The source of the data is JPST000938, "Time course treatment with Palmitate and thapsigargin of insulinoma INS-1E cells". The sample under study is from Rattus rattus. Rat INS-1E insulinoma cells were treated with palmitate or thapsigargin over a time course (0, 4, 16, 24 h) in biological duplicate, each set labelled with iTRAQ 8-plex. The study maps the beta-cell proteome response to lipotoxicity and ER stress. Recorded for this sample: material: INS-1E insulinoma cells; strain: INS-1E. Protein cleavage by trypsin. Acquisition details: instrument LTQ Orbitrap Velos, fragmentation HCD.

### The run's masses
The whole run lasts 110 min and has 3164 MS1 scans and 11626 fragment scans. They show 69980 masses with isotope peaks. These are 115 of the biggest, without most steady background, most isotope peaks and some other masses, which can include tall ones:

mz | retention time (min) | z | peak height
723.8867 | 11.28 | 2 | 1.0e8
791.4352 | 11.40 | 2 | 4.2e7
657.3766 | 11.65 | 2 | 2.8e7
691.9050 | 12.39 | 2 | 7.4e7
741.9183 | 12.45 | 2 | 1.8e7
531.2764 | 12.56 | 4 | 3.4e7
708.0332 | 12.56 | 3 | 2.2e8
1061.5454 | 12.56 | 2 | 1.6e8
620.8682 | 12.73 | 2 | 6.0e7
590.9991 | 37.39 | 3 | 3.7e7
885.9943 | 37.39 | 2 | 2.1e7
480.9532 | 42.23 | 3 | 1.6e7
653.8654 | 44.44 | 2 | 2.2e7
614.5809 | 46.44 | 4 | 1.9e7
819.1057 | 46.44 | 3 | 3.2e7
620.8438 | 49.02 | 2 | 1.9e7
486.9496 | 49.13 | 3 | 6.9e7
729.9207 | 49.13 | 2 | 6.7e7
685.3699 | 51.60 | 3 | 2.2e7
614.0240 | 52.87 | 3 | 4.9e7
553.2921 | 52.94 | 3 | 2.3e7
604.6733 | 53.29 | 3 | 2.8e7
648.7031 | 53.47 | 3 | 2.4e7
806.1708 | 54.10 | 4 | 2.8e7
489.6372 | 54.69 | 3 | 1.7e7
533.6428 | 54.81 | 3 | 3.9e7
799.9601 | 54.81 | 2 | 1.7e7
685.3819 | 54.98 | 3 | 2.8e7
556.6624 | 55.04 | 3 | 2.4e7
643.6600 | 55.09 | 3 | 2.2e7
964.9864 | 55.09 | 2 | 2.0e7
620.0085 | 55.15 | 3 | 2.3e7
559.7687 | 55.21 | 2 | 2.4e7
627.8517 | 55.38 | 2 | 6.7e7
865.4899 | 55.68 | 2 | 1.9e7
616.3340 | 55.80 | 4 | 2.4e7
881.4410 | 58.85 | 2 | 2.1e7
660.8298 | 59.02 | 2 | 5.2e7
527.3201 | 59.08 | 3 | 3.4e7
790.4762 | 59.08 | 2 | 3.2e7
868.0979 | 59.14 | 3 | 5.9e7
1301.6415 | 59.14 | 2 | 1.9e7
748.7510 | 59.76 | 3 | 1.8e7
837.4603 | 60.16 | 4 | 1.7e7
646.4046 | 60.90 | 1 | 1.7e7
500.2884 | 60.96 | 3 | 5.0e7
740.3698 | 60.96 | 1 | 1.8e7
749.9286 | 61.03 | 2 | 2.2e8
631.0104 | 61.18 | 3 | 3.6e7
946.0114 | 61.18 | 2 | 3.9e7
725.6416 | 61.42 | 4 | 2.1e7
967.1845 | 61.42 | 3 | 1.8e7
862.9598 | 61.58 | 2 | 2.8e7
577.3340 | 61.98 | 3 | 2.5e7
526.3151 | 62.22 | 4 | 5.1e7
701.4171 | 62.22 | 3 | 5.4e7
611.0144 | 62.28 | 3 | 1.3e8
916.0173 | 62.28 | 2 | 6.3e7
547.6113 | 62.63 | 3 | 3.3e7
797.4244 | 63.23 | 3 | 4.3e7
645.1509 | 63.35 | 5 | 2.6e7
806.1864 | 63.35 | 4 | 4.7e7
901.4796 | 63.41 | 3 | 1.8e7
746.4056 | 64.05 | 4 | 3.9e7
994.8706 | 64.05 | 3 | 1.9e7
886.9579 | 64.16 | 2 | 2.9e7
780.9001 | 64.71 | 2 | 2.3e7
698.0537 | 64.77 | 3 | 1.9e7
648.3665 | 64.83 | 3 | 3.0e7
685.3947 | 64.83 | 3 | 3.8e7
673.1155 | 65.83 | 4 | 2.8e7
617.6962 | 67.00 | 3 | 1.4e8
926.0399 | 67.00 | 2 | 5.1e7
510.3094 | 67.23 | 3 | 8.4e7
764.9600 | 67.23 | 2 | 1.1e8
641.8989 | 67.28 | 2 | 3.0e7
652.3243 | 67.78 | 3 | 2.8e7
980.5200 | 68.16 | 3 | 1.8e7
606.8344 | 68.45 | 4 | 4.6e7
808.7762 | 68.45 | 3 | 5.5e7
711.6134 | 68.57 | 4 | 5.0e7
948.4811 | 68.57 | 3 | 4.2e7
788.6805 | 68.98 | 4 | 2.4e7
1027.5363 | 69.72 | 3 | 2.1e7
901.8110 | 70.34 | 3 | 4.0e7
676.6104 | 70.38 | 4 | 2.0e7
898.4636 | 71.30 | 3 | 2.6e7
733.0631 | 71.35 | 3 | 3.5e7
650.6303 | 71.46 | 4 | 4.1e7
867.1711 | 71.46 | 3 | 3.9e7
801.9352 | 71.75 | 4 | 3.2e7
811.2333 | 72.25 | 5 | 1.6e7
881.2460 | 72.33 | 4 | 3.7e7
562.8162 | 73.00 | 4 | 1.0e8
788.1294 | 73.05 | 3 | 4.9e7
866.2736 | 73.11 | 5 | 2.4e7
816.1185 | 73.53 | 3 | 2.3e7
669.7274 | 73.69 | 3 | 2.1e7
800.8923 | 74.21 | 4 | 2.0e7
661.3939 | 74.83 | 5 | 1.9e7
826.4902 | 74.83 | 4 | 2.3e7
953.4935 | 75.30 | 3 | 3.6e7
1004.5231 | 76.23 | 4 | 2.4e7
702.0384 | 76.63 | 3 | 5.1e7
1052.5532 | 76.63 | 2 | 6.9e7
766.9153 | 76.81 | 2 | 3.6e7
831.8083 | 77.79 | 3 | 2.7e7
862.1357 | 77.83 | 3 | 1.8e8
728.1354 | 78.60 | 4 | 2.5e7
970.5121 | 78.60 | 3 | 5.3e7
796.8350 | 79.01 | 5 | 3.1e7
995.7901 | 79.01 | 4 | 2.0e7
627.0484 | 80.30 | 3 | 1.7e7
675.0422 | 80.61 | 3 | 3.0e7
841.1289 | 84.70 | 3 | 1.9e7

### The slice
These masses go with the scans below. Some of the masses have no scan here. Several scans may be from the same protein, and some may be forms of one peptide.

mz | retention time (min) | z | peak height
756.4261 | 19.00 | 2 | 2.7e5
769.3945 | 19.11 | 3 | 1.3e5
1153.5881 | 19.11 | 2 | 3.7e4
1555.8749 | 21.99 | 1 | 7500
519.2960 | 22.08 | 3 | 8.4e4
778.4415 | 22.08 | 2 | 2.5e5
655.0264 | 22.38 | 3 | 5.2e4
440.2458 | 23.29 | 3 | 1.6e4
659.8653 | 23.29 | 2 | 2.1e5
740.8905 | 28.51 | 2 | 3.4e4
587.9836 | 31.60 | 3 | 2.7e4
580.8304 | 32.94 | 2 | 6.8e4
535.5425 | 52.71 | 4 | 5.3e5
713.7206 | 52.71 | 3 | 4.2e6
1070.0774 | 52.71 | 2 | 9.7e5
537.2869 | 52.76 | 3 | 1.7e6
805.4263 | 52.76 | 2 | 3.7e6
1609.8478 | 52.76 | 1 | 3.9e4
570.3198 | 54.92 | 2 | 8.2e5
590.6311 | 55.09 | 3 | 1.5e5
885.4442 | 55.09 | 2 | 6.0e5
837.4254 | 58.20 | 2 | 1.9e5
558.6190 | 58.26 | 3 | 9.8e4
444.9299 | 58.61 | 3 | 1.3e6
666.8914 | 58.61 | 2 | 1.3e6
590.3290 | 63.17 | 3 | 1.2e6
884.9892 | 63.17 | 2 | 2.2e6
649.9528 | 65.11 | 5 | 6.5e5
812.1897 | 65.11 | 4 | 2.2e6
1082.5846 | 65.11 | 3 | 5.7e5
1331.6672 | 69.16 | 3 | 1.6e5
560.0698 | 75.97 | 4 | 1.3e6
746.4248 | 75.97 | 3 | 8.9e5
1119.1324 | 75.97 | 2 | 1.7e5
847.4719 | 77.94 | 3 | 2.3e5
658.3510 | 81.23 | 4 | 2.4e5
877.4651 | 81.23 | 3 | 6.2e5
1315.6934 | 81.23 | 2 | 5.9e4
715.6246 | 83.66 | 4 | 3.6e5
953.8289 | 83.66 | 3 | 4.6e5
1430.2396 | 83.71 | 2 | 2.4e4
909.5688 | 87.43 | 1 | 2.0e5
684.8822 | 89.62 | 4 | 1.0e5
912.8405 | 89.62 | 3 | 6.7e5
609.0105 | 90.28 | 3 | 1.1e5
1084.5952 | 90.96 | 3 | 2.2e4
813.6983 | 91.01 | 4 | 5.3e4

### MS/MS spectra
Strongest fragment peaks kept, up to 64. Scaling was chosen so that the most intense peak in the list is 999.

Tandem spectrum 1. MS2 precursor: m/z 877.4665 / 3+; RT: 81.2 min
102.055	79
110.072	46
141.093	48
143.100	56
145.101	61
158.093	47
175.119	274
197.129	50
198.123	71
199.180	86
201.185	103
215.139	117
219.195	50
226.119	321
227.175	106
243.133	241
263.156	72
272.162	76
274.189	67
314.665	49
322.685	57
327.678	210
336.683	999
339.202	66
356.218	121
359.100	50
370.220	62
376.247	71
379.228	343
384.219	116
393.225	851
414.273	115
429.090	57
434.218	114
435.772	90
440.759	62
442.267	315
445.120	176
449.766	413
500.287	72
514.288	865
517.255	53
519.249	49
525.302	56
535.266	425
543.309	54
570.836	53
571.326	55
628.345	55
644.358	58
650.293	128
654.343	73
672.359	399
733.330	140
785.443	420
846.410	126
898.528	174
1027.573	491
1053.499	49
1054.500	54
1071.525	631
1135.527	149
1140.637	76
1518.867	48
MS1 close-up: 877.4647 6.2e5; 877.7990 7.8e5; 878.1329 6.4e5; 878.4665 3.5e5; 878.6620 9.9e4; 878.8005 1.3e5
Ranking:
1. (itraq8)-HTEILEILEIPQLM(ox)DTC(cam)VR, very strong, 99%
Ions assigned: {"336.683": "b3 2+", "514.288": "b6 2+", "393.225": "b4 2+", "1071.525": "y9-CH4SO", "1027.573": "b6", "535.266": "y4", "785.443": "b4", "449.766": "b5 2+", "672.359": "b3", "226.119": "internal-PQ", "442.267": "b1", "175.119": "y1", "243.133": "internal-EI", "327.678": "b3-H2O 2+", "898.528": "b5", "1135.527": "y9", "733.330": "y6-CH4SO", "650.293": "y5", "846.410": "y7-CH4SO", "356.218": "internal-EIL", "215.139": "internal-EI-CO", "384.219": "b4-H2O 2+", "414.273": "a1", "434.218": "y3", "227.175": "internal-IL", "199.180": "internal-IL-CO", "102.055": "immonium E", "1140.637": "b7", "272.162": "b2 2+", "654.343": "b3-H2O", "263.156": "b2-H2O 2+", "198.123": "internal-PQ-CO", "274.189": "y2", "339.202": "internal-IPQ", "440.759": "b5-H2O 2+", "644.358": "a3", "525.302": "b2-H2O", "543.309": "b2", "570.836": "b7 2+", "517.255": "y4-H2O", "158.093": "y1-NH3", "110.072": "immonium H"}

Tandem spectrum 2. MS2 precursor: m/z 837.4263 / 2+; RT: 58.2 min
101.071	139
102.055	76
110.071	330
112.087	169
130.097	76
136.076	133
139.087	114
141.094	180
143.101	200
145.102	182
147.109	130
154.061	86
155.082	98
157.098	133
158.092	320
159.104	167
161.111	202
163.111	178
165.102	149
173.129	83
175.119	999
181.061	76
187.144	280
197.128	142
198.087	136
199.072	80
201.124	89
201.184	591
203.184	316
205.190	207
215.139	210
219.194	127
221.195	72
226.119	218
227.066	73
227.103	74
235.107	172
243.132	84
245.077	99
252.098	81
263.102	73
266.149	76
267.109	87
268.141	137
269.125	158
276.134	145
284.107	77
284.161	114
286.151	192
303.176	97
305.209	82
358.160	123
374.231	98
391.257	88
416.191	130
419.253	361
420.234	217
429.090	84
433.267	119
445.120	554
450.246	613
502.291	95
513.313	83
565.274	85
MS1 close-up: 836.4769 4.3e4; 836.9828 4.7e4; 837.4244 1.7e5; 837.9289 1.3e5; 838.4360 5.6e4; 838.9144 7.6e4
Ranking:
1. (itraq8)-NM(ox)SLTLEDFQR, very strong, 99%
Ions assigned: {"175.119": "y1", "450.246": "y3", "419.253": "b1", "158.092": "y1-NH3", "286.151": "y2-NH3", "112.087": "immonium R-NH3", "101.071": "immonium Q", "358.160": "internal-LED", "303.176": "y2", "502.291": "b2-CH4SO", "391.257": "a1", "565.274": "y4", "305.209": "tag ion", "102.055": "immonium E"}

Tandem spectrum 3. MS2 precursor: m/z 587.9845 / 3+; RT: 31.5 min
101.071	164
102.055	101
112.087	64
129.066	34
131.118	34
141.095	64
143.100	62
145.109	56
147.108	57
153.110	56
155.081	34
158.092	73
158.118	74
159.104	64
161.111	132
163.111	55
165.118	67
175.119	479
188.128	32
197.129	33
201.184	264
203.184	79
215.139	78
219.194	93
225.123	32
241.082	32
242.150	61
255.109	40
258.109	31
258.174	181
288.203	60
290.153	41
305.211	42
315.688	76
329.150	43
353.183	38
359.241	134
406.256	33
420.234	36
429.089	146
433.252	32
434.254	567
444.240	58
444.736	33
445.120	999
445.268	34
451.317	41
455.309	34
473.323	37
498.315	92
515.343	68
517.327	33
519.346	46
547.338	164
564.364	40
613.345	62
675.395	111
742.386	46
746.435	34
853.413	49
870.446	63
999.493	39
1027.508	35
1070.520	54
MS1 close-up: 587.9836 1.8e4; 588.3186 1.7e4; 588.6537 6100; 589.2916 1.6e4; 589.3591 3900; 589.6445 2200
Ranking:
1. (itraq8)-ELQAEQEDRALR, very strong, 99%
Ions assigned: {"434.254": "b1", "175.119": "y1", "258.174": "y4 2+", "101.071": "immonium Q", "547.338": "b2", "359.241": "y3", "675.395": "b3", "102.055": "immonium E", "498.315": "y4-NH3", "315.688": "y5 2+", "158.092": "y1-NH3", "515.343": "y4", "112.087": "immonium R-NH3", "870.446": "y7-NH3", "613.345": "y5-NH3", "242.150": "internal-LQ", "288.203": "y2", "444.240": "y7 2+", "1070.520": "y9-NH3", "742.386": "y6-NH3", "519.346": "a2", "329.150": "internal-QAE", "305.211": "tag ion", "999.493": "y8-NH3", "746.435": "b4", "444.736": "y7 2+ isotope", "406.256": "a1", "258.109": "internal-EQ"}

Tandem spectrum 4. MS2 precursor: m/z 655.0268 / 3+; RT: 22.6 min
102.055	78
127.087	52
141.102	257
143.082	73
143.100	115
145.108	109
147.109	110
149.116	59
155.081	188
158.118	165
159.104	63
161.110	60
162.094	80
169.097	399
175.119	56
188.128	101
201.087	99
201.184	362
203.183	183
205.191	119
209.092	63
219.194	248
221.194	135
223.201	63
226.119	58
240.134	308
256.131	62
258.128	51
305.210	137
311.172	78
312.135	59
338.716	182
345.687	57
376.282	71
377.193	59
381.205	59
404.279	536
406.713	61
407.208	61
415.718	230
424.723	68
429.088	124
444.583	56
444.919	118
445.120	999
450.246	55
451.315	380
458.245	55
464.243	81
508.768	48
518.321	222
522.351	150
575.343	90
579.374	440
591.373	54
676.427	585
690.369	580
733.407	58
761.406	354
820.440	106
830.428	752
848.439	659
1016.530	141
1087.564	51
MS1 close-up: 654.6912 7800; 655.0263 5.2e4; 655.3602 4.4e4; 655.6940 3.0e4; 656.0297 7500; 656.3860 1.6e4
Ranking:
1. (itraq8)-VNGDASPAAAEPGAK(itraq8), very strong, 99%
Ions assigned: {"830.428": "b6-H2O", "848.439": "b6", "676.427": "y4", "690.369": "b4", "404.279": "b1", "579.374": "y3", "169.097": "internal-PA", "451.315": "y1", "761.406": "b5", "240.134": "internal-PAA", "141.102": "internal-PA-CO", "518.321": "b2", "155.081": "internal-PG", "338.716": "y4 2+", "522.351": "y2", "1016.530": "b8", "305.210": "tag ion", "820.440": "a6", "201.087": "internal-AE", "575.343": "b3", "311.172": "internal-PAAA", "102.055": "immonium E", "143.082": "internal-AA", "376.282": "a1", "256.131": "internal-ASP", "733.407": "a5", "226.119": "internal-PGA", "127.087": "internal-PG-CO", "1087.564": "b9"}

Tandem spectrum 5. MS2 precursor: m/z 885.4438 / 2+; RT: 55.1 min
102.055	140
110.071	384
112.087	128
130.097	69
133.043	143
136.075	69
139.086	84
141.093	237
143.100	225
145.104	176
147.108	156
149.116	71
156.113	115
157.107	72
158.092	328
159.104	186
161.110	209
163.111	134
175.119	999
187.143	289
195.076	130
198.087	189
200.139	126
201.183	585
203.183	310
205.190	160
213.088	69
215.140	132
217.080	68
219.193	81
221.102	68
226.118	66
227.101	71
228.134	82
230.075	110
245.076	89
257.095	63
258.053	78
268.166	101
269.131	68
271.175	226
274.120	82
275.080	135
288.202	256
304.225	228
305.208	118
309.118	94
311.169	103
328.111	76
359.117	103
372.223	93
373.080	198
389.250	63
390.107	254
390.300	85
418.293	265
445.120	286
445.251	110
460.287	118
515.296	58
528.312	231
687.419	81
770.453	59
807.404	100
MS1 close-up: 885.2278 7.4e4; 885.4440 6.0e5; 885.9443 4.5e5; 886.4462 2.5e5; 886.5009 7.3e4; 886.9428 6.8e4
Ranking:
1. (itraq8)-LC(cam)NDEM(ox)NIATLR, very strong, 99%
Ions assigned: {"175.119": "y1", "158.092": "y1-NH3", "418.293": "b1", "288.202": "y2", "390.107": "internal-C(cam)ND", "271.175": "y2-NH3", "133.043": "immonium C(cam)", "102.055": "immonium E", "112.087": "immonium R-NH3", "305.208": "tag ion", "460.287": "y4", "359.117": "internal-NDE", "807.404": "b4", "372.223": "y3-NH3", "390.300": "a1", "687.419": "y6", "157.107": "y1-H2O", "389.250": "y3", "770.453": "y7-CH4SO"}

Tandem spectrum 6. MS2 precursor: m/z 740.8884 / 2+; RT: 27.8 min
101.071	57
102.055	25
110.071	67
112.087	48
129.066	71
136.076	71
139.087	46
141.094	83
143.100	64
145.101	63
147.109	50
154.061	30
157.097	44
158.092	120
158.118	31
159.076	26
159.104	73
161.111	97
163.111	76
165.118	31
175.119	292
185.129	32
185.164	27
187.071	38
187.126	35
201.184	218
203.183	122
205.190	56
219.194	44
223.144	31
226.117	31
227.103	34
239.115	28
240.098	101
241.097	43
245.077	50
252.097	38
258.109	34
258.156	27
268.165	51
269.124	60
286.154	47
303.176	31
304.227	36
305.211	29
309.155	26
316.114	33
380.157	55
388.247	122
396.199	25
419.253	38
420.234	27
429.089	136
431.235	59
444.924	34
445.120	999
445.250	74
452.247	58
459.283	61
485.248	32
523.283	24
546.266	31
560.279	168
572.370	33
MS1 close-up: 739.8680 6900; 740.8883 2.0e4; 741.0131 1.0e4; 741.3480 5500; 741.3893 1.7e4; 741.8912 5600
Ranking:
1. (itraq8)-M(ox)ALVADEQQR, very strong, 99%
Ions assigned: {"175.119": "y1", "560.279": "y4", "158.092": "y1-NH3", "459.283": "b2-CH4SO", "431.235": "y3", "452.247": "b1", "101.071": "immonium Q", "112.087": "immonium R-NH3", "286.154": "y2-NH3", "572.370": "b3-CH4SO", "303.176": "y2", "305.211": "tag ion", "102.055": "immonium E", "523.283": "b2"}

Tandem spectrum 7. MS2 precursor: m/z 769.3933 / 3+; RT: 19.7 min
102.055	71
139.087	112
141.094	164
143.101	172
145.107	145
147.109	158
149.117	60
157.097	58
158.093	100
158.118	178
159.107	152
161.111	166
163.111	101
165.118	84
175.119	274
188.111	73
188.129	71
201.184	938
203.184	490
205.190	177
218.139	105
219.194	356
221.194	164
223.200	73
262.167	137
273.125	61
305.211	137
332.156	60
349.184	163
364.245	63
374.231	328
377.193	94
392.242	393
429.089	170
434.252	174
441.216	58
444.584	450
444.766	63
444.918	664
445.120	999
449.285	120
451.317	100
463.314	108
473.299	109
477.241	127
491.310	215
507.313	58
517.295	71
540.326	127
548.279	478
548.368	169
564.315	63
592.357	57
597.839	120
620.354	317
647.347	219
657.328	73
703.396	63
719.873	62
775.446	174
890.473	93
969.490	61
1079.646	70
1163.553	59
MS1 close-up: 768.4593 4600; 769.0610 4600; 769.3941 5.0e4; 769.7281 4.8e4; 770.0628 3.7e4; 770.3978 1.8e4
Ranking:
1. (itraq8)-SVEM(ox)TEDDK(itraq8)VAQSSR, very strong, 99%
Ions assigned: {"548.279": "y5", "392.242": "b1", "620.354": "b3", "175.119": "y1", "647.347": "y6", "491.310": "b2", "349.184": "y3", "305.211": "tag ion", "477.241": "y4", "540.326": "y7 2+", "597.839": "y8 2+", "473.299": "b2-H2O", "463.314": "a2", "158.093": "y1-NH3", "102.055": "immonium E", "1079.646": "y7", "364.245": "a1", "703.396": "b4-CH4SO", "719.873": "y10 2+", "332.156": "y3-NH3", "592.357": "a3"}

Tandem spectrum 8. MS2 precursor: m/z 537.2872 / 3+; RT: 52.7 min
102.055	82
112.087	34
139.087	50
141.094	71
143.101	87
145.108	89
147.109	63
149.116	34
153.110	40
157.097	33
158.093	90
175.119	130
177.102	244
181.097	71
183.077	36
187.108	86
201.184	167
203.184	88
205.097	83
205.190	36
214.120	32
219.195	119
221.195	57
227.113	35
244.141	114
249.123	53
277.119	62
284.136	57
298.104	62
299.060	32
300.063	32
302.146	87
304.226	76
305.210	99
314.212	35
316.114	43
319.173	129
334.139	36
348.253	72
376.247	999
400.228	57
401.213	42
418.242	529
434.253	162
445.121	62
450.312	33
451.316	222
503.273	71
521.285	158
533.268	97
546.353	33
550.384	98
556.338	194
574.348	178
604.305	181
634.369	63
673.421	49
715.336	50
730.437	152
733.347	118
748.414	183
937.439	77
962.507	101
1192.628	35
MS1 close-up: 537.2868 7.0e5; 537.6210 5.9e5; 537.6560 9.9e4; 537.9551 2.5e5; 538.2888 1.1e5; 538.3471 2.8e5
Ranking:
1. (itraq8)-APTVGFEADVGSR, very strong, 99%
Ions assigned: {"376.247": "b1", "418.242": "y4", "177.102": "internal-GF-CO", "556.338": "b3-H2O", "604.305": "y6", "574.348": "b3", "730.437": "b5", "175.119": "y1", "319.173": "y3", "733.347": "y7", "244.141": "y2-H2O", "305.210": "tag ion", "533.268": "y5", "158.093": "y1-NH3", "302.146": "y3-NH3", "205.097": "internal-GF", "102.055": "immonium E", "937.439": "y9", "348.253": "a1", "277.119": "internal-FE", "298.104": "internal-EAD-H2O", "400.228": "y4-H2O", "249.123": "internal-FE-CO", "715.336": "y7-H2O", "673.421": "b4", "316.114": "internal-EAD", "401.213": "y4-NH3", "334.139": "internal-GFE", "112.087": "immonium R-NH3", "546.353": "a3", "157.097": "internal-VG"}

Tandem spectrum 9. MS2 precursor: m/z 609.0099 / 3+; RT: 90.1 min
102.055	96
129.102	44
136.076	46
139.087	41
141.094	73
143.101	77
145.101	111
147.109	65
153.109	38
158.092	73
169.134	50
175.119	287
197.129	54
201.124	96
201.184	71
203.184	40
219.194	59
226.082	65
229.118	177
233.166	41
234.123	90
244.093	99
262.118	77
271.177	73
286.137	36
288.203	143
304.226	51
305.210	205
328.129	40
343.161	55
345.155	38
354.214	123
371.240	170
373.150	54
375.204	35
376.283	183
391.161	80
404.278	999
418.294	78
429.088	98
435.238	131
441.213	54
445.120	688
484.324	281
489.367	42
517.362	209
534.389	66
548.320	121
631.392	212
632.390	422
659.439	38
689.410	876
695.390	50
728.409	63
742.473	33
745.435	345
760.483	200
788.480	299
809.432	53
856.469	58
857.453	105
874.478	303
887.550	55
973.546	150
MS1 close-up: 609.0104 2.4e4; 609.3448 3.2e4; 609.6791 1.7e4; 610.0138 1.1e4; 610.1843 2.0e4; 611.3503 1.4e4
Ranking:
1. (itraq8)-VLDGVVENFIM(ox)LR, very strong, 99%
Ions assigned: {"404.278": "b1", "689.410": "b4", "632.390": "b3", "745.435": "y6-CH4SO", "874.478": "y7-CH4SO", "788.480": "b5", "175.119": "y1", "484.324": "y4-CH4SO", "631.392": "y5-CH4SO", "517.362": "b2", "305.210": "tag ion", "760.483": "a5", "376.283": "a1", "229.118": "internal-LD", "371.240": "y3-CH4SO", "973.546": "y8-CH4SO", "288.203": "y2", "435.238": "y3", "548.320": "y4", "244.093": "internal-EN", "201.124": "internal-LD-CO", "102.055": "immonium E", "234.123": "internal-NF-CO", "391.161": "internal-ENF", "262.118": "internal-NF", "271.177": "y2-NH3", "158.092": "y1-NH3", "226.082": "internal-EN-H2O", "343.161": "internal-VEN", "887.550": "b6", "373.150": "internal-ENF-H2O", "809.432": "y6", "695.390": "y5", "489.367": "a2", "286.137": "internal-LDG", "375.204": "internal-NFI"}

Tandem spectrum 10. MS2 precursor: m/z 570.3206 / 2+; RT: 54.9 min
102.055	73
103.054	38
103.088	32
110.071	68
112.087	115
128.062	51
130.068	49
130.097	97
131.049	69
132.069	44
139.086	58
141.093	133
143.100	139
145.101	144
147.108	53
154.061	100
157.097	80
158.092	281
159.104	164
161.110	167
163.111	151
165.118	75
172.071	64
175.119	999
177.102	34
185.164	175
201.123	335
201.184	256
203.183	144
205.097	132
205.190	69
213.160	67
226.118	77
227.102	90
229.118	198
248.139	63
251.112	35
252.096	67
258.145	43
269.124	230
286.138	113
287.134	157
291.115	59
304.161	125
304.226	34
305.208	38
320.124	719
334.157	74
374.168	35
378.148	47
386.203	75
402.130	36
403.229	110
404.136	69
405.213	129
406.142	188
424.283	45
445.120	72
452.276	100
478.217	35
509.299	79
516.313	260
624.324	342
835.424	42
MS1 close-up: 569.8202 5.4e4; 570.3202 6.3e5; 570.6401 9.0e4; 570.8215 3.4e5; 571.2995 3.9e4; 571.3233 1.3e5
Ranking:
1. (itraq8)-FGDIVER, very strong, 99%
Ions assigned: {"175.119": "y1", "624.324": "b3", "158.092": "y1-NH3", "516.313": "y4", "287.134": "y2-NH3", "304.161": "y2", "112.087": "immonium R-NH3", "286.138": "internal-GDI", "403.229": "y3", "452.276": "b1", "509.299": "b2", "386.203": "y3-NH3", "102.055": "immonium E", "424.283": "a1", "305.208": "tag ion"}

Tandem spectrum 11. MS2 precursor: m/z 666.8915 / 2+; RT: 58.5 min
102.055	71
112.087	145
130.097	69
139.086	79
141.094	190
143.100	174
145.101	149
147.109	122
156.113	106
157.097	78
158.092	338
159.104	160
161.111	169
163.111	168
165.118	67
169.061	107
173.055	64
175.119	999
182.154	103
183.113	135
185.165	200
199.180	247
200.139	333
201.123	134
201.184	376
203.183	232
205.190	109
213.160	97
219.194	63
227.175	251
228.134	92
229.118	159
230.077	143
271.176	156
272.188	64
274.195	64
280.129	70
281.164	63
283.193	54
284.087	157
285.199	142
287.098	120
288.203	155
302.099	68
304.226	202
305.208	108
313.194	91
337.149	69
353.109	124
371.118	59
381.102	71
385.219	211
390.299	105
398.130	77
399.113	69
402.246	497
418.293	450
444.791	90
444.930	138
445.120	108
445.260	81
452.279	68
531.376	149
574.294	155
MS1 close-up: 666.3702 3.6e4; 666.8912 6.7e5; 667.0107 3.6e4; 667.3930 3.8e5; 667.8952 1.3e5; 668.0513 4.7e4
Ranking:
1. (itraq8)-LLVEGDNLR, very strong, 99%
Ions assigned: {"175.119": "y1", "402.246": "y3", "418.293": "b1", "158.092": "y1-NH3", "385.219": "y3-NH3", "284.087": "internal-EGD-H2O", "271.176": "y2-NH3", "574.294": "y5", "288.203": "y2", "531.376": "b2", "112.087": "immonium R-NH3", "287.098": "internal-GDN", "305.208": "tag ion", "390.299": "a1", "102.055": "immonium E", "302.099": "internal-EGD"}

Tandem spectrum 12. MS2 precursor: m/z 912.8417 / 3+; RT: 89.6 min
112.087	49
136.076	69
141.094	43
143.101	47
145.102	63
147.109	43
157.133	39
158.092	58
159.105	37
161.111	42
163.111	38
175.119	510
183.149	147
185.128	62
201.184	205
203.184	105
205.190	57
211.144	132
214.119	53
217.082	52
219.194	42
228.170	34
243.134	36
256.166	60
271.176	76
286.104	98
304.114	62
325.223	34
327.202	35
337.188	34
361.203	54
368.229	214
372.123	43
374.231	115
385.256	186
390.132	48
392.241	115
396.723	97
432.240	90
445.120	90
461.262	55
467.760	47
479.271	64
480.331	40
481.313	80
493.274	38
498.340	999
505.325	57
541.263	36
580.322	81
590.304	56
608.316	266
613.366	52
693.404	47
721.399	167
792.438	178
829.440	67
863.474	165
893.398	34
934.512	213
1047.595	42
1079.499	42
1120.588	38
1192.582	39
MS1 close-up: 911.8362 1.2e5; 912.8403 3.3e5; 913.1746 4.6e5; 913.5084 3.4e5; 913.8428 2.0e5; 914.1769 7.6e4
Ranking:
1. (itraq8)-SSELAAALLSVYLERSEDLPLR, very strong, 99%
Ions assigned: {"498.340": "y4", "175.119": "y1", "608.316": "b3", "368.229": "y3-NH3", "934.512": "b7", "385.256": "y3", "792.438": "b5", "721.399": "b4", "863.474": "b6", "183.149": "internal-LP-CO", "211.144": "internal-LP", "392.241": "b1", "580.322": "a3", "481.313": "y4-NH3", "271.176": "y2-NH3", "136.076": "immonium Y", "829.440": "y7", "479.271": "b2", "185.128": "internal-LA", "256.166": "internal-LAA", "158.092": "y1-NH3", "590.304": "b3-H2O", "461.262": "b2-H2O", "214.119": "internal-AAA", "613.366": "y5", "217.082": "internal-SE", "112.087": "immonium R-NH3", "693.404": "a4", "1047.595": "b8", "480.331": "y4-H2O", "157.133": "internal-LA-CO", "493.274": "y8 2+", "243.134": "internal-EL", "327.202": "internal-LAAA"}

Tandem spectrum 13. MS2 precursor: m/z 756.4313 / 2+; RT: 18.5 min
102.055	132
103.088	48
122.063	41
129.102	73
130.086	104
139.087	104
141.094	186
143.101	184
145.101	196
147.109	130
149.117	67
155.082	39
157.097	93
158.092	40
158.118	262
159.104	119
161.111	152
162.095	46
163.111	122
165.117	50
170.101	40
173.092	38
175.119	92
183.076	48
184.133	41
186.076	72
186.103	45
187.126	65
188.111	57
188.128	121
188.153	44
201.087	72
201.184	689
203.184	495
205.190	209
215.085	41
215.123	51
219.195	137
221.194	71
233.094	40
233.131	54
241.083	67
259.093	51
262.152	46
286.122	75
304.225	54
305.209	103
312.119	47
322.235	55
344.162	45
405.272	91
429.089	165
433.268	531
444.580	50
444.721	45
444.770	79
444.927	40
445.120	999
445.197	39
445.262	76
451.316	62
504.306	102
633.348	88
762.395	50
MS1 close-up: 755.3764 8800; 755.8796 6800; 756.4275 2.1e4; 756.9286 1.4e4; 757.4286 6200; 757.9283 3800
Ranking: unknown

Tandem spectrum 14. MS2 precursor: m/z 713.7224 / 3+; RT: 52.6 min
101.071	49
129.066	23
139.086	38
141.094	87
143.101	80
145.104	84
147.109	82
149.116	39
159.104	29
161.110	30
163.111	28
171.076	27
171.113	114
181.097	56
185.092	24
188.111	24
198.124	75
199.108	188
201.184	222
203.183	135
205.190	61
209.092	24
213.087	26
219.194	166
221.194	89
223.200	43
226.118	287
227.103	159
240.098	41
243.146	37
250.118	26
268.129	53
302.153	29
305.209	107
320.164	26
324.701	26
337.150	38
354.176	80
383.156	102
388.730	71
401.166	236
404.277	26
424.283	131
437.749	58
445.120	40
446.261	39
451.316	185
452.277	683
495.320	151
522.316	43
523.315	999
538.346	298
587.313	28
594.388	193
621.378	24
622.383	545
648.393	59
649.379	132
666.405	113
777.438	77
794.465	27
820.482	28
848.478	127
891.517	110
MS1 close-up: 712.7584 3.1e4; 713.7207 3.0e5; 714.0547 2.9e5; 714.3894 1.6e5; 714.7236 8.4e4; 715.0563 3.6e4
Ranking:
1. (itraq8)-FAVPEPTSDPQQSK(itraq8), very strong, 99%
Ions assigned: {"523.315": "b2", "452.277": "b1", "622.383": "b3", "538.346": "y2", "226.118": "internal-PQ", "401.166": "internal-PTSD", "594.388": "a3", "199.108": "internal-PT", "451.316": "y1", "227.103": "internal-PE", "495.320": "a2", "649.379": "y3-NH3", "424.283": "a1", "848.478": "b5", "171.113": "internal-AV", "666.405": "y3", "891.517": "y5", "305.209": "tag ion", "354.176": "internal-PQQ", "777.438": "y4-NH3", "198.124": "internal-PQ-CO", "388.730": "y4-H2O 2+", "648.393": "y3-H2O", "437.749": "y5-NH3 2+", "181.097": "internal-PT-H2O", "101.071": "immonium Q", "446.261": "y5 2+", "820.482": "a5", "794.465": "y4", "213.087": "internal-DP", "324.701": "y3-H2O 2+", "209.092": "internal-PE-H2O", "185.092": "internal-DP-CO"}

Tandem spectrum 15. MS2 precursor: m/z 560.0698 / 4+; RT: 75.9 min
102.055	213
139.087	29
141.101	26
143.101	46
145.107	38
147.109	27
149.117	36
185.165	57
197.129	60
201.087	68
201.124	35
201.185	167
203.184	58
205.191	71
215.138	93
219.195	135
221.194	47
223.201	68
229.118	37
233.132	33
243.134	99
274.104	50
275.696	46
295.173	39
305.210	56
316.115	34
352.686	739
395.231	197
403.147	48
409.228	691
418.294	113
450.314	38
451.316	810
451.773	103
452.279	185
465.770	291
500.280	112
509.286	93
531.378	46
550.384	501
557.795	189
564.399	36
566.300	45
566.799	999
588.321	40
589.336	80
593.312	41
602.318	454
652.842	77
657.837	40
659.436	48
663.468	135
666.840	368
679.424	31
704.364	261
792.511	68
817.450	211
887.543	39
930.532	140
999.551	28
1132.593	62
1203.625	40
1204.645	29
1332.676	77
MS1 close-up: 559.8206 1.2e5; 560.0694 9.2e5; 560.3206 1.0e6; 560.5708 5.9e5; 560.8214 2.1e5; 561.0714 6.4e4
Ranking:
1. (itraq8)-FHDIISDAEIEIVK(itraq8), very strong, 99%
Ions assigned: {"566.799": "b7 2+", "451.316": "y1", "352.686": "b3 2+", "409.228": "b4 2+", "550.384": "y2", "602.318": "b8 2+", "666.840": "b9 2+", "465.770": "b5 2+", "704.364": "b3", "102.055": "immonium E", "817.450": "b4", "557.795": "b7-H2O 2+", "452.279": "b1", "930.532": "b5", "663.468": "y3", "500.280": "b6-H2O 2+", "243.134": "internal-EI", "215.138": "internal-EI-CO", "509.286": "b6 2+", "589.336": "b2", "1332.676": "b9", "792.511": "y4", "201.087": "internal-AE", "1132.593": "b7", "305.210": "tag ion", "274.104": "internal-SDA", "403.147": "internal-SDAE", "275.696": "y2 2+", "593.312": "b8-H2O 2+", "657.837": "b9-H2O 2+", "1203.625": "b8", "295.173": "b2 2+", "229.118": "internal-DI", "201.124": "internal-IS", "316.115": "internal-DAE", "1204.645": "b8 isotope", "999.551": "b6-H2O"}

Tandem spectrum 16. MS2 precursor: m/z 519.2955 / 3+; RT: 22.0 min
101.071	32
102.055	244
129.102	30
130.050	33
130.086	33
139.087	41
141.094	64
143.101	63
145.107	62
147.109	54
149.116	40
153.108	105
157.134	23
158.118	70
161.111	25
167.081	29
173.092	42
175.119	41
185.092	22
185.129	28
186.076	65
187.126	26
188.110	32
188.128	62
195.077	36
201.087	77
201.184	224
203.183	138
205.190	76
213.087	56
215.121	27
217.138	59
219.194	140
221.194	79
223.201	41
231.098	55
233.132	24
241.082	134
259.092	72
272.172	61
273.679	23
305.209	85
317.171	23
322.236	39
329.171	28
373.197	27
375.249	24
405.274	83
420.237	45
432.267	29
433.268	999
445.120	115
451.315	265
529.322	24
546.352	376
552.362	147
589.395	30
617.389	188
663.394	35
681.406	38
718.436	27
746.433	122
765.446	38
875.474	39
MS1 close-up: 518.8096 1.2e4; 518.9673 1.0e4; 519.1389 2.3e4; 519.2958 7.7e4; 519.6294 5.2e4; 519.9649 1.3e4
Ranking:
1. (itraq8)-QLAEEETK(itraq8), very strong, 99%
Ions assigned: {"433.268": "b1", "546.352": "b2", "451.315": "y1", "102.055": "immonium E", "617.389": "b3", "552.362": "y2", "241.082": "internal-EE-H2O", "746.433": "b4", "305.209": "tag ion", "405.274": "a1", "201.087": "internal-AE", "259.092": "internal-EE", "213.087": "internal-ET-H2O", "231.098": "internal-ET", "173.092": "internal-AE-CO", "875.474": "b5", "681.406": "y3", "663.394": "y3-H2O", "101.071": "immonium Q", "589.395": "a3", "185.129": "internal-LA", "718.436": "a4", "529.322": "b2-NH3", "157.134": "internal-LA-CO"}

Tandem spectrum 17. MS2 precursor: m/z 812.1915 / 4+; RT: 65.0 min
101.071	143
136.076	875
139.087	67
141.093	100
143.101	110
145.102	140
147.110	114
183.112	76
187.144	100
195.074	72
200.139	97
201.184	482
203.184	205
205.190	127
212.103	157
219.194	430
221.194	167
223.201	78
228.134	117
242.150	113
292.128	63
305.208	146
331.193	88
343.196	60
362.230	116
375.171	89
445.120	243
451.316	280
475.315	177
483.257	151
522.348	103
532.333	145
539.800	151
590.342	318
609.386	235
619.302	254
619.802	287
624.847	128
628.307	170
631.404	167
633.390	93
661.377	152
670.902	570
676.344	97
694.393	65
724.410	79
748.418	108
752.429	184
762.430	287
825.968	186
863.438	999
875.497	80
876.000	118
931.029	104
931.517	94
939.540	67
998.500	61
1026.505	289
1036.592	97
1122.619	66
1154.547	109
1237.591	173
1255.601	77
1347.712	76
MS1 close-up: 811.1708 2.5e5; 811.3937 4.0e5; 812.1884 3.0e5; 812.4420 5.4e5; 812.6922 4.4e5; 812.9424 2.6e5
Ranking:
1. (itraq8)-GIDASDYQTIQVFYPSK(itraq8)DGTK(itraq8), very strong, 99%
Ions assigned: {"863.438": "b6", "136.076": "immonium Y", "670.902": "y7 2+", "590.342": "b3", "1026.505": "b7", "451.316": "y1", "609.386": "y3", "825.968": "y9 2+", "752.429": "y8 2+", "475.315": "b2", "1237.591": "b9-H2O", "661.377": "b4", "305.208": "tag ion", "101.071": "immonium Q", "876.000": "y10 2+ isotope", "228.134": "internal-QV", "362.230": "b1", "242.150": "internal-IQ", "1154.547": "b8", "748.418": "b5", "931.029": "y11-NH3 2+", "200.139": "internal-QV-CO", "931.517": "y11-NH3 2+ isotope", "633.390": "a4", "875.497": "y10 2+", "724.410": "y4", "1255.601": "b9", "1347.712": "b19 2+", "939.540": "y11 2+", "292.128": "internal-YQ", "998.500": "a7", "343.196": "internal-QTI"}

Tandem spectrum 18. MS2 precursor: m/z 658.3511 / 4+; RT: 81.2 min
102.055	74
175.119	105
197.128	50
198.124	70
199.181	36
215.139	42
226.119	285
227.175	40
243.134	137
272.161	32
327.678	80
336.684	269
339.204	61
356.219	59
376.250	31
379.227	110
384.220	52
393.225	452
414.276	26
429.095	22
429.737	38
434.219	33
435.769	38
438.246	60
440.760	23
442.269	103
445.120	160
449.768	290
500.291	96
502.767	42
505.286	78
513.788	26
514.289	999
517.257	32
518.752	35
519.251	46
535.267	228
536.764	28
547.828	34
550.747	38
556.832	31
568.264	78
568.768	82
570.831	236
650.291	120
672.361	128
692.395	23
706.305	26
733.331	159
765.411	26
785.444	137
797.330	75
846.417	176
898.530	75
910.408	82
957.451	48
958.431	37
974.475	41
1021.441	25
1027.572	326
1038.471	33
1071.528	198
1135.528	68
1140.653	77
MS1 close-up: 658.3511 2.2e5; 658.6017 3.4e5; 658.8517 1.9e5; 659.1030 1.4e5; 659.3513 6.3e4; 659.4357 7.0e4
Same neutral mass as scan 1, at another charge and at about the same time. The peaks in common include that scan's b6 2+, b7, b7 2+, y1, y3, y4, y5 and y9.
Ranking:
1. (itraq8)-HTEILEILEIPQLM(ox)DTC(cam)VR, very strong, 99%
Ions assigned: {"514.289": "b6 2+", "393.225": "b4 2+", "1027.572": "b6", "449.768": "b5 2+", "226.119": "internal-PQ", "336.684": "b3 2+", "570.831": "b7 2+", "535.267": "y4", "1071.528": "y9-CH4SO", "846.417": "y7-CH4SO", "733.331": "y6-CH4SO", "785.444": "b4", "243.134": "internal-EI", "672.361": "b3", "650.291": "y5", "175.119": "y1", "442.269": "b1", "568.768": "y9 2+ isotope", "910.408": "y7", "327.678": "b3-H2O 2+", "568.264": "y9 2+", "505.286": "b6-H2O 2+", "1140.653": "b7", "797.330": "y6", "898.530": "b5", "102.055": "immonium E", "198.124": "internal-PQ-CO", "1135.528": "y9", "339.204": "internal-IPQ", "356.219": "internal-EIL", "384.220": "b4-H2O 2+", "215.139": "internal-EI-CO", "974.475": "y8-CH4SO", "227.175": "internal-IL", "199.181": "internal-IL-CO", "434.219": "y3", "1038.471": "y8", "272.161": "b2 2+", "517.257": "y4-H2O", "414.276": "a1", "1021.441": "y8-NH3", "440.760": "b5-H2O 2+"}

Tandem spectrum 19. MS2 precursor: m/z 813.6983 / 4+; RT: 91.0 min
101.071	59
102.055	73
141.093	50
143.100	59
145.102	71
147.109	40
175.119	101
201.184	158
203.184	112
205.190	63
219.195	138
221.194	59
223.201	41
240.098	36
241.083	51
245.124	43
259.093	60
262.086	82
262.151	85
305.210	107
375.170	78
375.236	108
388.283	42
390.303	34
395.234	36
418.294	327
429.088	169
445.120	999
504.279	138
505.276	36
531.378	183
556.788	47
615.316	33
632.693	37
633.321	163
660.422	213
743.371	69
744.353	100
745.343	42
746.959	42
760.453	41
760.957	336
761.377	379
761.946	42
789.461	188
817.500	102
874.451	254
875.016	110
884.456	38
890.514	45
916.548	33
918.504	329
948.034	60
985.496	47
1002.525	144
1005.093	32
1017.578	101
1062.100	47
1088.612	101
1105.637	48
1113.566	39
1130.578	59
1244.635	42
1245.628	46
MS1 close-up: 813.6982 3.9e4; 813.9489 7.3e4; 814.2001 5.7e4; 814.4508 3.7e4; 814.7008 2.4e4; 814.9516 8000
Ranking:
1. (itraq8)-LLEEEVAK(itraq8)INM(ox)LNQQIQEELSR, very strong, 99%
Ions assigned: {"761.377": "y6", "760.957": "b8 2+", "918.504": "b5", "418.294": "b1", "874.451": "y7", "660.422": "b3", "789.461": "b4", "531.378": "b2", "633.321": "y5", "1002.525": "y8", "504.279": "y4", "375.236": "y3", "305.210": "tag ion", "817.500": "b9 2+", "175.119": "y1", "1017.578": "b6", "1088.612": "b7", "744.353": "y6-NH3", "262.151": "y2", "262.086": "internal-NM(ox)", "375.170": "internal-INM(ox)", "102.055": "immonium E", "743.371": "y6-H2O", "948.034": "b11 2+", "259.093": "internal-EE", "1130.578": "y9", "101.071": "immonium Q", "241.083": "internal-EE-H2O", "985.496": "y8-NH3", "556.788": "y9-H2O 2+", "1245.628": "y10 isotope", "890.514": "a5", "245.124": "y2-NH3", "1244.635": "y10", "1113.566": "y9-NH3", "505.276": "y4 isotope", "390.303": "a1", "615.316": "y5-H2O"}

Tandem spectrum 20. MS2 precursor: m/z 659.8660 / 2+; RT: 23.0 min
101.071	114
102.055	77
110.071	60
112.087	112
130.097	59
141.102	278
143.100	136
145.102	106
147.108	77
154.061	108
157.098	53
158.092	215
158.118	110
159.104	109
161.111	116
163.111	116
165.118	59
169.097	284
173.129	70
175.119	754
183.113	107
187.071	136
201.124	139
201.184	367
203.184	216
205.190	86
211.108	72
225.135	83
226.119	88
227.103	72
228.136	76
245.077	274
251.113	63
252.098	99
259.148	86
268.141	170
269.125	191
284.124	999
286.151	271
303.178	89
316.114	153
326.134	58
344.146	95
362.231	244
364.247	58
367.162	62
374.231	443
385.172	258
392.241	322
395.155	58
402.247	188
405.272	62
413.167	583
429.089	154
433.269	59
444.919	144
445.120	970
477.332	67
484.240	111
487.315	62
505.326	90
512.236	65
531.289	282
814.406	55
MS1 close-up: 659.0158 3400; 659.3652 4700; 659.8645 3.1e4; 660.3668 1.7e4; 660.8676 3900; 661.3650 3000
Ranking:
1. (itraq8)-SLPADEVQR, very strong, 99%
Ions assigned: {"284.124": "internal-PAD", "175.119": "y1", "413.167": "internal-PADE", "392.241": "b1", "531.289": "y4", "286.151": "y2-NH3", "158.092": "y1-NH3", "402.247": "y3", "316.114": "internal-ADE", "101.071": "immonium Q", "112.087": "immonium R-NH3", "344.146": "internal-DEV", "505.326": "b2", "303.178": "y2", "102.055": "immonium E", "477.332": "a2", "512.236": "internal-PADEV", "487.315": "b2-H2O", "364.247": "a1", "326.134": "internal-DEV-H2O", "814.406": "y7"}

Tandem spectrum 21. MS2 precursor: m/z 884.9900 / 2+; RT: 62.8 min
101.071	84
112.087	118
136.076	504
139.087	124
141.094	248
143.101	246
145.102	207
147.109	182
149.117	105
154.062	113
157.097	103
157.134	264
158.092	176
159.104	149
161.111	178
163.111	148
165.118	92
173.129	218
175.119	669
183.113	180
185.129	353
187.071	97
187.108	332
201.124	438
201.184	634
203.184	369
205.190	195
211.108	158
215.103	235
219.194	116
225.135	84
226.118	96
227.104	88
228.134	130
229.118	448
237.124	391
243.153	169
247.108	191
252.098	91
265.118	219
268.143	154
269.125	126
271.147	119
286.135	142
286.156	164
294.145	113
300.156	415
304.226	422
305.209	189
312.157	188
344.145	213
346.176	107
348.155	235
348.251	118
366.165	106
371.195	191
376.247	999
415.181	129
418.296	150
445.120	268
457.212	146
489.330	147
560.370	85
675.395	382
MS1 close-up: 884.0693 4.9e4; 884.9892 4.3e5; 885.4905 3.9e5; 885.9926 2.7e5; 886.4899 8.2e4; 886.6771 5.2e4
Ranking:
1. (itraq8)-ALADVEVTYTVQR, strong, 90%
Ions assigned: {"376.247": "b1", "175.119": "y1", "136.076": "immonium Y", "300.156": "internal-LAD", "675.395": "b4", "348.155": "internal-TYT-H2O", "344.145": "internal-DVE", "305.209": "tag ion", "158.092": "y1-NH3", "286.156": "y2-NH3", "489.330": "b2", "286.135": "internal-ADV", "415.181": "internal-ADVE", "112.087": "immonium R-NH3", "348.251": "a1", "366.165": "internal-TYT", "560.370": "b3", "101.071": "immonium Q"}

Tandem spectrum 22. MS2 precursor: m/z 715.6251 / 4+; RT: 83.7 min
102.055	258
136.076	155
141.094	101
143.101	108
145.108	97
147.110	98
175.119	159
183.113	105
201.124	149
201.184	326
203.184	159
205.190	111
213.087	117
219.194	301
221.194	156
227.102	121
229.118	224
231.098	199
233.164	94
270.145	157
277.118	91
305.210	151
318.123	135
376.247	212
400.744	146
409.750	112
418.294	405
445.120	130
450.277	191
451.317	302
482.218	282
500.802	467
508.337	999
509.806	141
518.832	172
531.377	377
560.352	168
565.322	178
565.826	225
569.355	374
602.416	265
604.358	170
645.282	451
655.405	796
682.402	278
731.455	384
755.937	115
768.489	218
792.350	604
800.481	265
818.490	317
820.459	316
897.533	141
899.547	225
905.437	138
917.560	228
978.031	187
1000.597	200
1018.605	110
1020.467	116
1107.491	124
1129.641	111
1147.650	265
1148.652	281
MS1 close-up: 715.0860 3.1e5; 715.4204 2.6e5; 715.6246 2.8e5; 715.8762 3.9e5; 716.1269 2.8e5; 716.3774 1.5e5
Ranking:
1. (itraq8)-ALDK(itraq8)TPEFELSDIFYFC(cam)R, very strong, 99%
Ions assigned: {"792.350": "y5", "645.282": "y4", "569.355": "b5 2+", "820.459": "b9 2+", "482.218": "y3", "682.402": "b7 2+", "102.055": "immonium E", "376.247": "b1", "978.031": "b12 2+", "518.832": "b4 2+", "604.358": "b3", "560.352": "b5-H2O 2+", "175.119": "y1", "136.076": "immonium Y", "305.210": "tag ion", "905.437": "y6", "318.123": "y2-NH3", "1107.491": "y8", "1020.467": "y7", "755.937": "b8 2+"}
Probable co-eluting peptide: (itraq8)-LLAESVTEVEIFGK(itraq8), charge 3, m/z 715.08; its peaks: y1 451.317, y2 508.337, b2 531.377, b3 602.416, y3 655.405, b4 731.455, y4 768.489, b5 818.490, y5 897.533, b6 917.560, b7 1018.605, b8 1147.650

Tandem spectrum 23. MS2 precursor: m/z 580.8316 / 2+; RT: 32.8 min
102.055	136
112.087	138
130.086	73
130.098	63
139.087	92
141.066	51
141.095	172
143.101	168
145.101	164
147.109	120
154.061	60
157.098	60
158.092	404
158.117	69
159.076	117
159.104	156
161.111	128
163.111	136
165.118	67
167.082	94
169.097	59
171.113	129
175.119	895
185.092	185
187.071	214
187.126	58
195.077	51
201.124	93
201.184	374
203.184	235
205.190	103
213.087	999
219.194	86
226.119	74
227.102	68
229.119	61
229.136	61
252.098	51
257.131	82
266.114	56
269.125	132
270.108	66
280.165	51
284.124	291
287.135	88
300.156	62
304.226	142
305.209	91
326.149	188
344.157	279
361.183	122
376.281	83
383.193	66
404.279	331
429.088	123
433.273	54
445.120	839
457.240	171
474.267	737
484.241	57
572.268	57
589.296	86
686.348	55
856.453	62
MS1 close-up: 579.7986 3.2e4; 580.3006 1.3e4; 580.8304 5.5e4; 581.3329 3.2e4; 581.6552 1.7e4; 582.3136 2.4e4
Ranking:
1. (itraq8)-VAPDLGER, very strong, 99%
Ions assigned: {"175.119": "y1", "474.267": "y4", "158.092": "y1-NH3", "404.279": "b1", "284.124": "internal-APD", "344.157": "y3-NH3", "457.240": "y4-NH3", "112.087": "immonium R-NH3", "102.055": "immonium E", "361.183": "y3", "305.209": "tag ion", "287.135": "y2-NH3", "589.296": "y5", "383.193": "internal-PDLG", "300.156": "internal-LGE", "572.268": "y5-NH3", "686.348": "y6"}

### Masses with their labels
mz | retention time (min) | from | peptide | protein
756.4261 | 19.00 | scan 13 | not assigned | -
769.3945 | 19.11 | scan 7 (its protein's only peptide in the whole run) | (itraq8)-SVEM(ox)TEDDK(itraq8)VAQSSR | Wnk3 (rests on one peptide)
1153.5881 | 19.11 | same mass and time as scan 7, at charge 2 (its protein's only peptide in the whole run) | (itraq8)-SVEM(ox)TEDDK(itraq8)VAQSSR | Wnk3 (rests on one peptide)
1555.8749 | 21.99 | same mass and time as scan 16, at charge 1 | (itraq8)-QLAEEETK(itraq8) | Huwe1
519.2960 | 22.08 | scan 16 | (itraq8)-QLAEEETK(itraq8) | Huwe1
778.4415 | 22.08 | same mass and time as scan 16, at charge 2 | (itraq8)-QLAEEETK(itraq8) | Huwe1
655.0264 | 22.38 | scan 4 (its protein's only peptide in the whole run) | (itraq8)-VNGDASPAAAEPGAK(itraq8) | Marcks (rests on one peptide)
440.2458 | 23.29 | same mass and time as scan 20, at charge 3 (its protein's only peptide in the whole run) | (itraq8)-SLPADEVQR | Polr1e (rests on one peptide)
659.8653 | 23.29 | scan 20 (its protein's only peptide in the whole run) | (itraq8)-SLPADEVQR | Polr1e (rests on one peptide)
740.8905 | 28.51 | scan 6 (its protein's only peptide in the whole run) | (itraq8)-M(ox)ALVADEQQR | Arid3a (rests on one peptide)
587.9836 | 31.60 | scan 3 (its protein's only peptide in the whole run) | (itraq8)-ELQAEQEDRALR | Hdlbp (rests on one peptide)
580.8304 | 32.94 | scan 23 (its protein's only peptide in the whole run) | (itraq8)-VAPDLGER | Kctd1 (rests on one peptide)
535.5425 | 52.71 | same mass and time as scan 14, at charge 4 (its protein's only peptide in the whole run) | (itraq8)-FAVPEPTSDPQQSK(itraq8) | Wdr36 (rests on one peptide)
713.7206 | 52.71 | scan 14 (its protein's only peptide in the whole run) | (itraq8)-FAVPEPTSDPQQSK(itraq8) | Wdr36 (rests on one peptide)
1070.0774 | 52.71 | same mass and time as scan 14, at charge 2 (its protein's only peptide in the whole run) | (itraq8)-FAVPEPTSDPQQSK(itraq8) | Wdr36 (rests on one peptide)
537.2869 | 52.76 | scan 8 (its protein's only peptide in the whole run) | (itraq8)-APTVGFEADVGSR | St3gal1 (rests on one peptide)
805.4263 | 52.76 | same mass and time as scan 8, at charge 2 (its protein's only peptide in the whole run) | (itraq8)-APTVGFEADVGSR | St3gal1 (rests on one peptide)
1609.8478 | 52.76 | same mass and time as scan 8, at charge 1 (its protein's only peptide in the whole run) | (itraq8)-APTVGFEADVGSR | St3gal1 (rests on one peptide)
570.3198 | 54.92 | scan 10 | (itraq8)-FGDIVER | Polr3a
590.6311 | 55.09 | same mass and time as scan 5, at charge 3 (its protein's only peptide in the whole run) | (itraq8)-LC(cam)NDEM(ox)NIATLR | Akap11 (rests on one peptide)
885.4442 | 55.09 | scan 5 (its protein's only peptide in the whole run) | (itraq8)-LC(cam)NDEM(ox)NIATLR | Akap11 (rests on one peptide)
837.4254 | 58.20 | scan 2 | (itraq8)-NM(ox)SLTLEDFQR | Ankrd50
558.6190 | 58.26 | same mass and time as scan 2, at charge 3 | (itraq8)-NM(ox)SLTLEDFQR | Ankrd50
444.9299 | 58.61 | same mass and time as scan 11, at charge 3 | (itraq8)-LLVEGDNLR | Polr3a
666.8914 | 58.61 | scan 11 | (itraq8)-LLVEGDNLR | Polr3a
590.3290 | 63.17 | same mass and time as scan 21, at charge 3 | (itraq8)-ALADVEVTYTVQR | Thop1
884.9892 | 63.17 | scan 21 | (itraq8)-ALADVEVTYTVQR | Thop1
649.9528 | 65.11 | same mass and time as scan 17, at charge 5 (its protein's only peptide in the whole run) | (itraq8)-GIDASDYQTIQVFYPSK(itraq8)DGTK(itraq8) | Prep (rests on one peptide)
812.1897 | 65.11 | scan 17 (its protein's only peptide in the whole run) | (itraq8)-GIDASDYQTIQVFYPSK(itraq8)DGTK(itraq8) | Prep (rests on one peptide)
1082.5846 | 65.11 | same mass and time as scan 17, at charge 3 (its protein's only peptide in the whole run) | (itraq8)-GIDASDYQTIQVFYPSK(itraq8)DGTK(itraq8) | Prep (rests on one peptide)
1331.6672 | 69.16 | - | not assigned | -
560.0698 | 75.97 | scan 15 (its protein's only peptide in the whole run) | (itraq8)-FHDIISDAEIEIVK(itraq8) | P4ha1 (rests on one peptide)
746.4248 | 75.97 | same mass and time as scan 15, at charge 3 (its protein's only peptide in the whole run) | (itraq8)-FHDIISDAEIEIVK(itraq8) | P4ha1 (rests on one peptide)
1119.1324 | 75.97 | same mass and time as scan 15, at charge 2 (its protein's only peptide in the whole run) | (itraq8)-FHDIISDAEIEIVK(itraq8) | P4ha1 (rests on one peptide)
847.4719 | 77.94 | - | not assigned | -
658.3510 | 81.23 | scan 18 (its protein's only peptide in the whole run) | (itraq8)-HTEILEILEIPQLM(ox)DTC(cam)VR | Cog8 (rests on one peptide)
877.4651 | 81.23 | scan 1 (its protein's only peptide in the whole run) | (itraq8)-HTEILEILEIPQLM(ox)DTC(cam)VR | Cog8 (rests on one peptide)
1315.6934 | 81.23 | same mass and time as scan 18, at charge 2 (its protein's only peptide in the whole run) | (itraq8)-HTEILEILEIPQLM(ox)DTC(cam)VR | Cog8 (rests on one peptide)
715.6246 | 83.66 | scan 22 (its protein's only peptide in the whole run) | (itraq8)-ALDK(itraq8)TPEFELSDIFYFC(cam)R | Gpat4 (rests on one peptide)
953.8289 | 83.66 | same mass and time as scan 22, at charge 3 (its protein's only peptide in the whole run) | (itraq8)-ALDK(itraq8)TPEFELSDIFYFC(cam)R | Gpat4 (rests on one peptide)
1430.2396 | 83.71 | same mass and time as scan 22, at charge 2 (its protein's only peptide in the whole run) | (itraq8)-ALDK(itraq8)TPEFELSDIFYFC(cam)R | Gpat4 (rests on one peptide)
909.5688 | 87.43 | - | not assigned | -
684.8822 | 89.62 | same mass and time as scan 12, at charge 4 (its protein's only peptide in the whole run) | (itraq8)-SSELAAALLSVYLERSEDLPLR | Esyt1 (rests on one peptide)
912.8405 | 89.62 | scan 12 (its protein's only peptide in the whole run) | (itraq8)-SSELAAALLSVYLERSEDLPLR | Esyt1 (rests on one peptide)
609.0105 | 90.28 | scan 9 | (itraq8)-VLDGVVENFIM(ox)LR | Ankrd50
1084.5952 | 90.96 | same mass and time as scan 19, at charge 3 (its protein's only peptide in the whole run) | (itraq8)-LLEEEVAK(itraq8)INM(ox)LNQQIQEELSR | Golgb1 (rests on one peptide)
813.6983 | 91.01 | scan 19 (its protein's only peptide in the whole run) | (itraq8)-LLEEEVAK(itraq8)INM(ox)LNQQIQEELSR | Golgb1 (rests on one peptide)

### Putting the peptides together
- Scans 2 and 9: 2 peptides of Ankyrin repeat domain containing 50 (Ankrd50, F1LWB9, Rattus norvegicus). These scans cover residues 309-321 and 377-387 of its 1427 residues.
- Scans 10 and 11: 2 peptides of DNA-directed RNA polymerase subunit (Polr3a, A0ABK0KWI8, Rattus norvegicus). These scans cover residues 446-452 and 1252-1260 of its 1417 residues.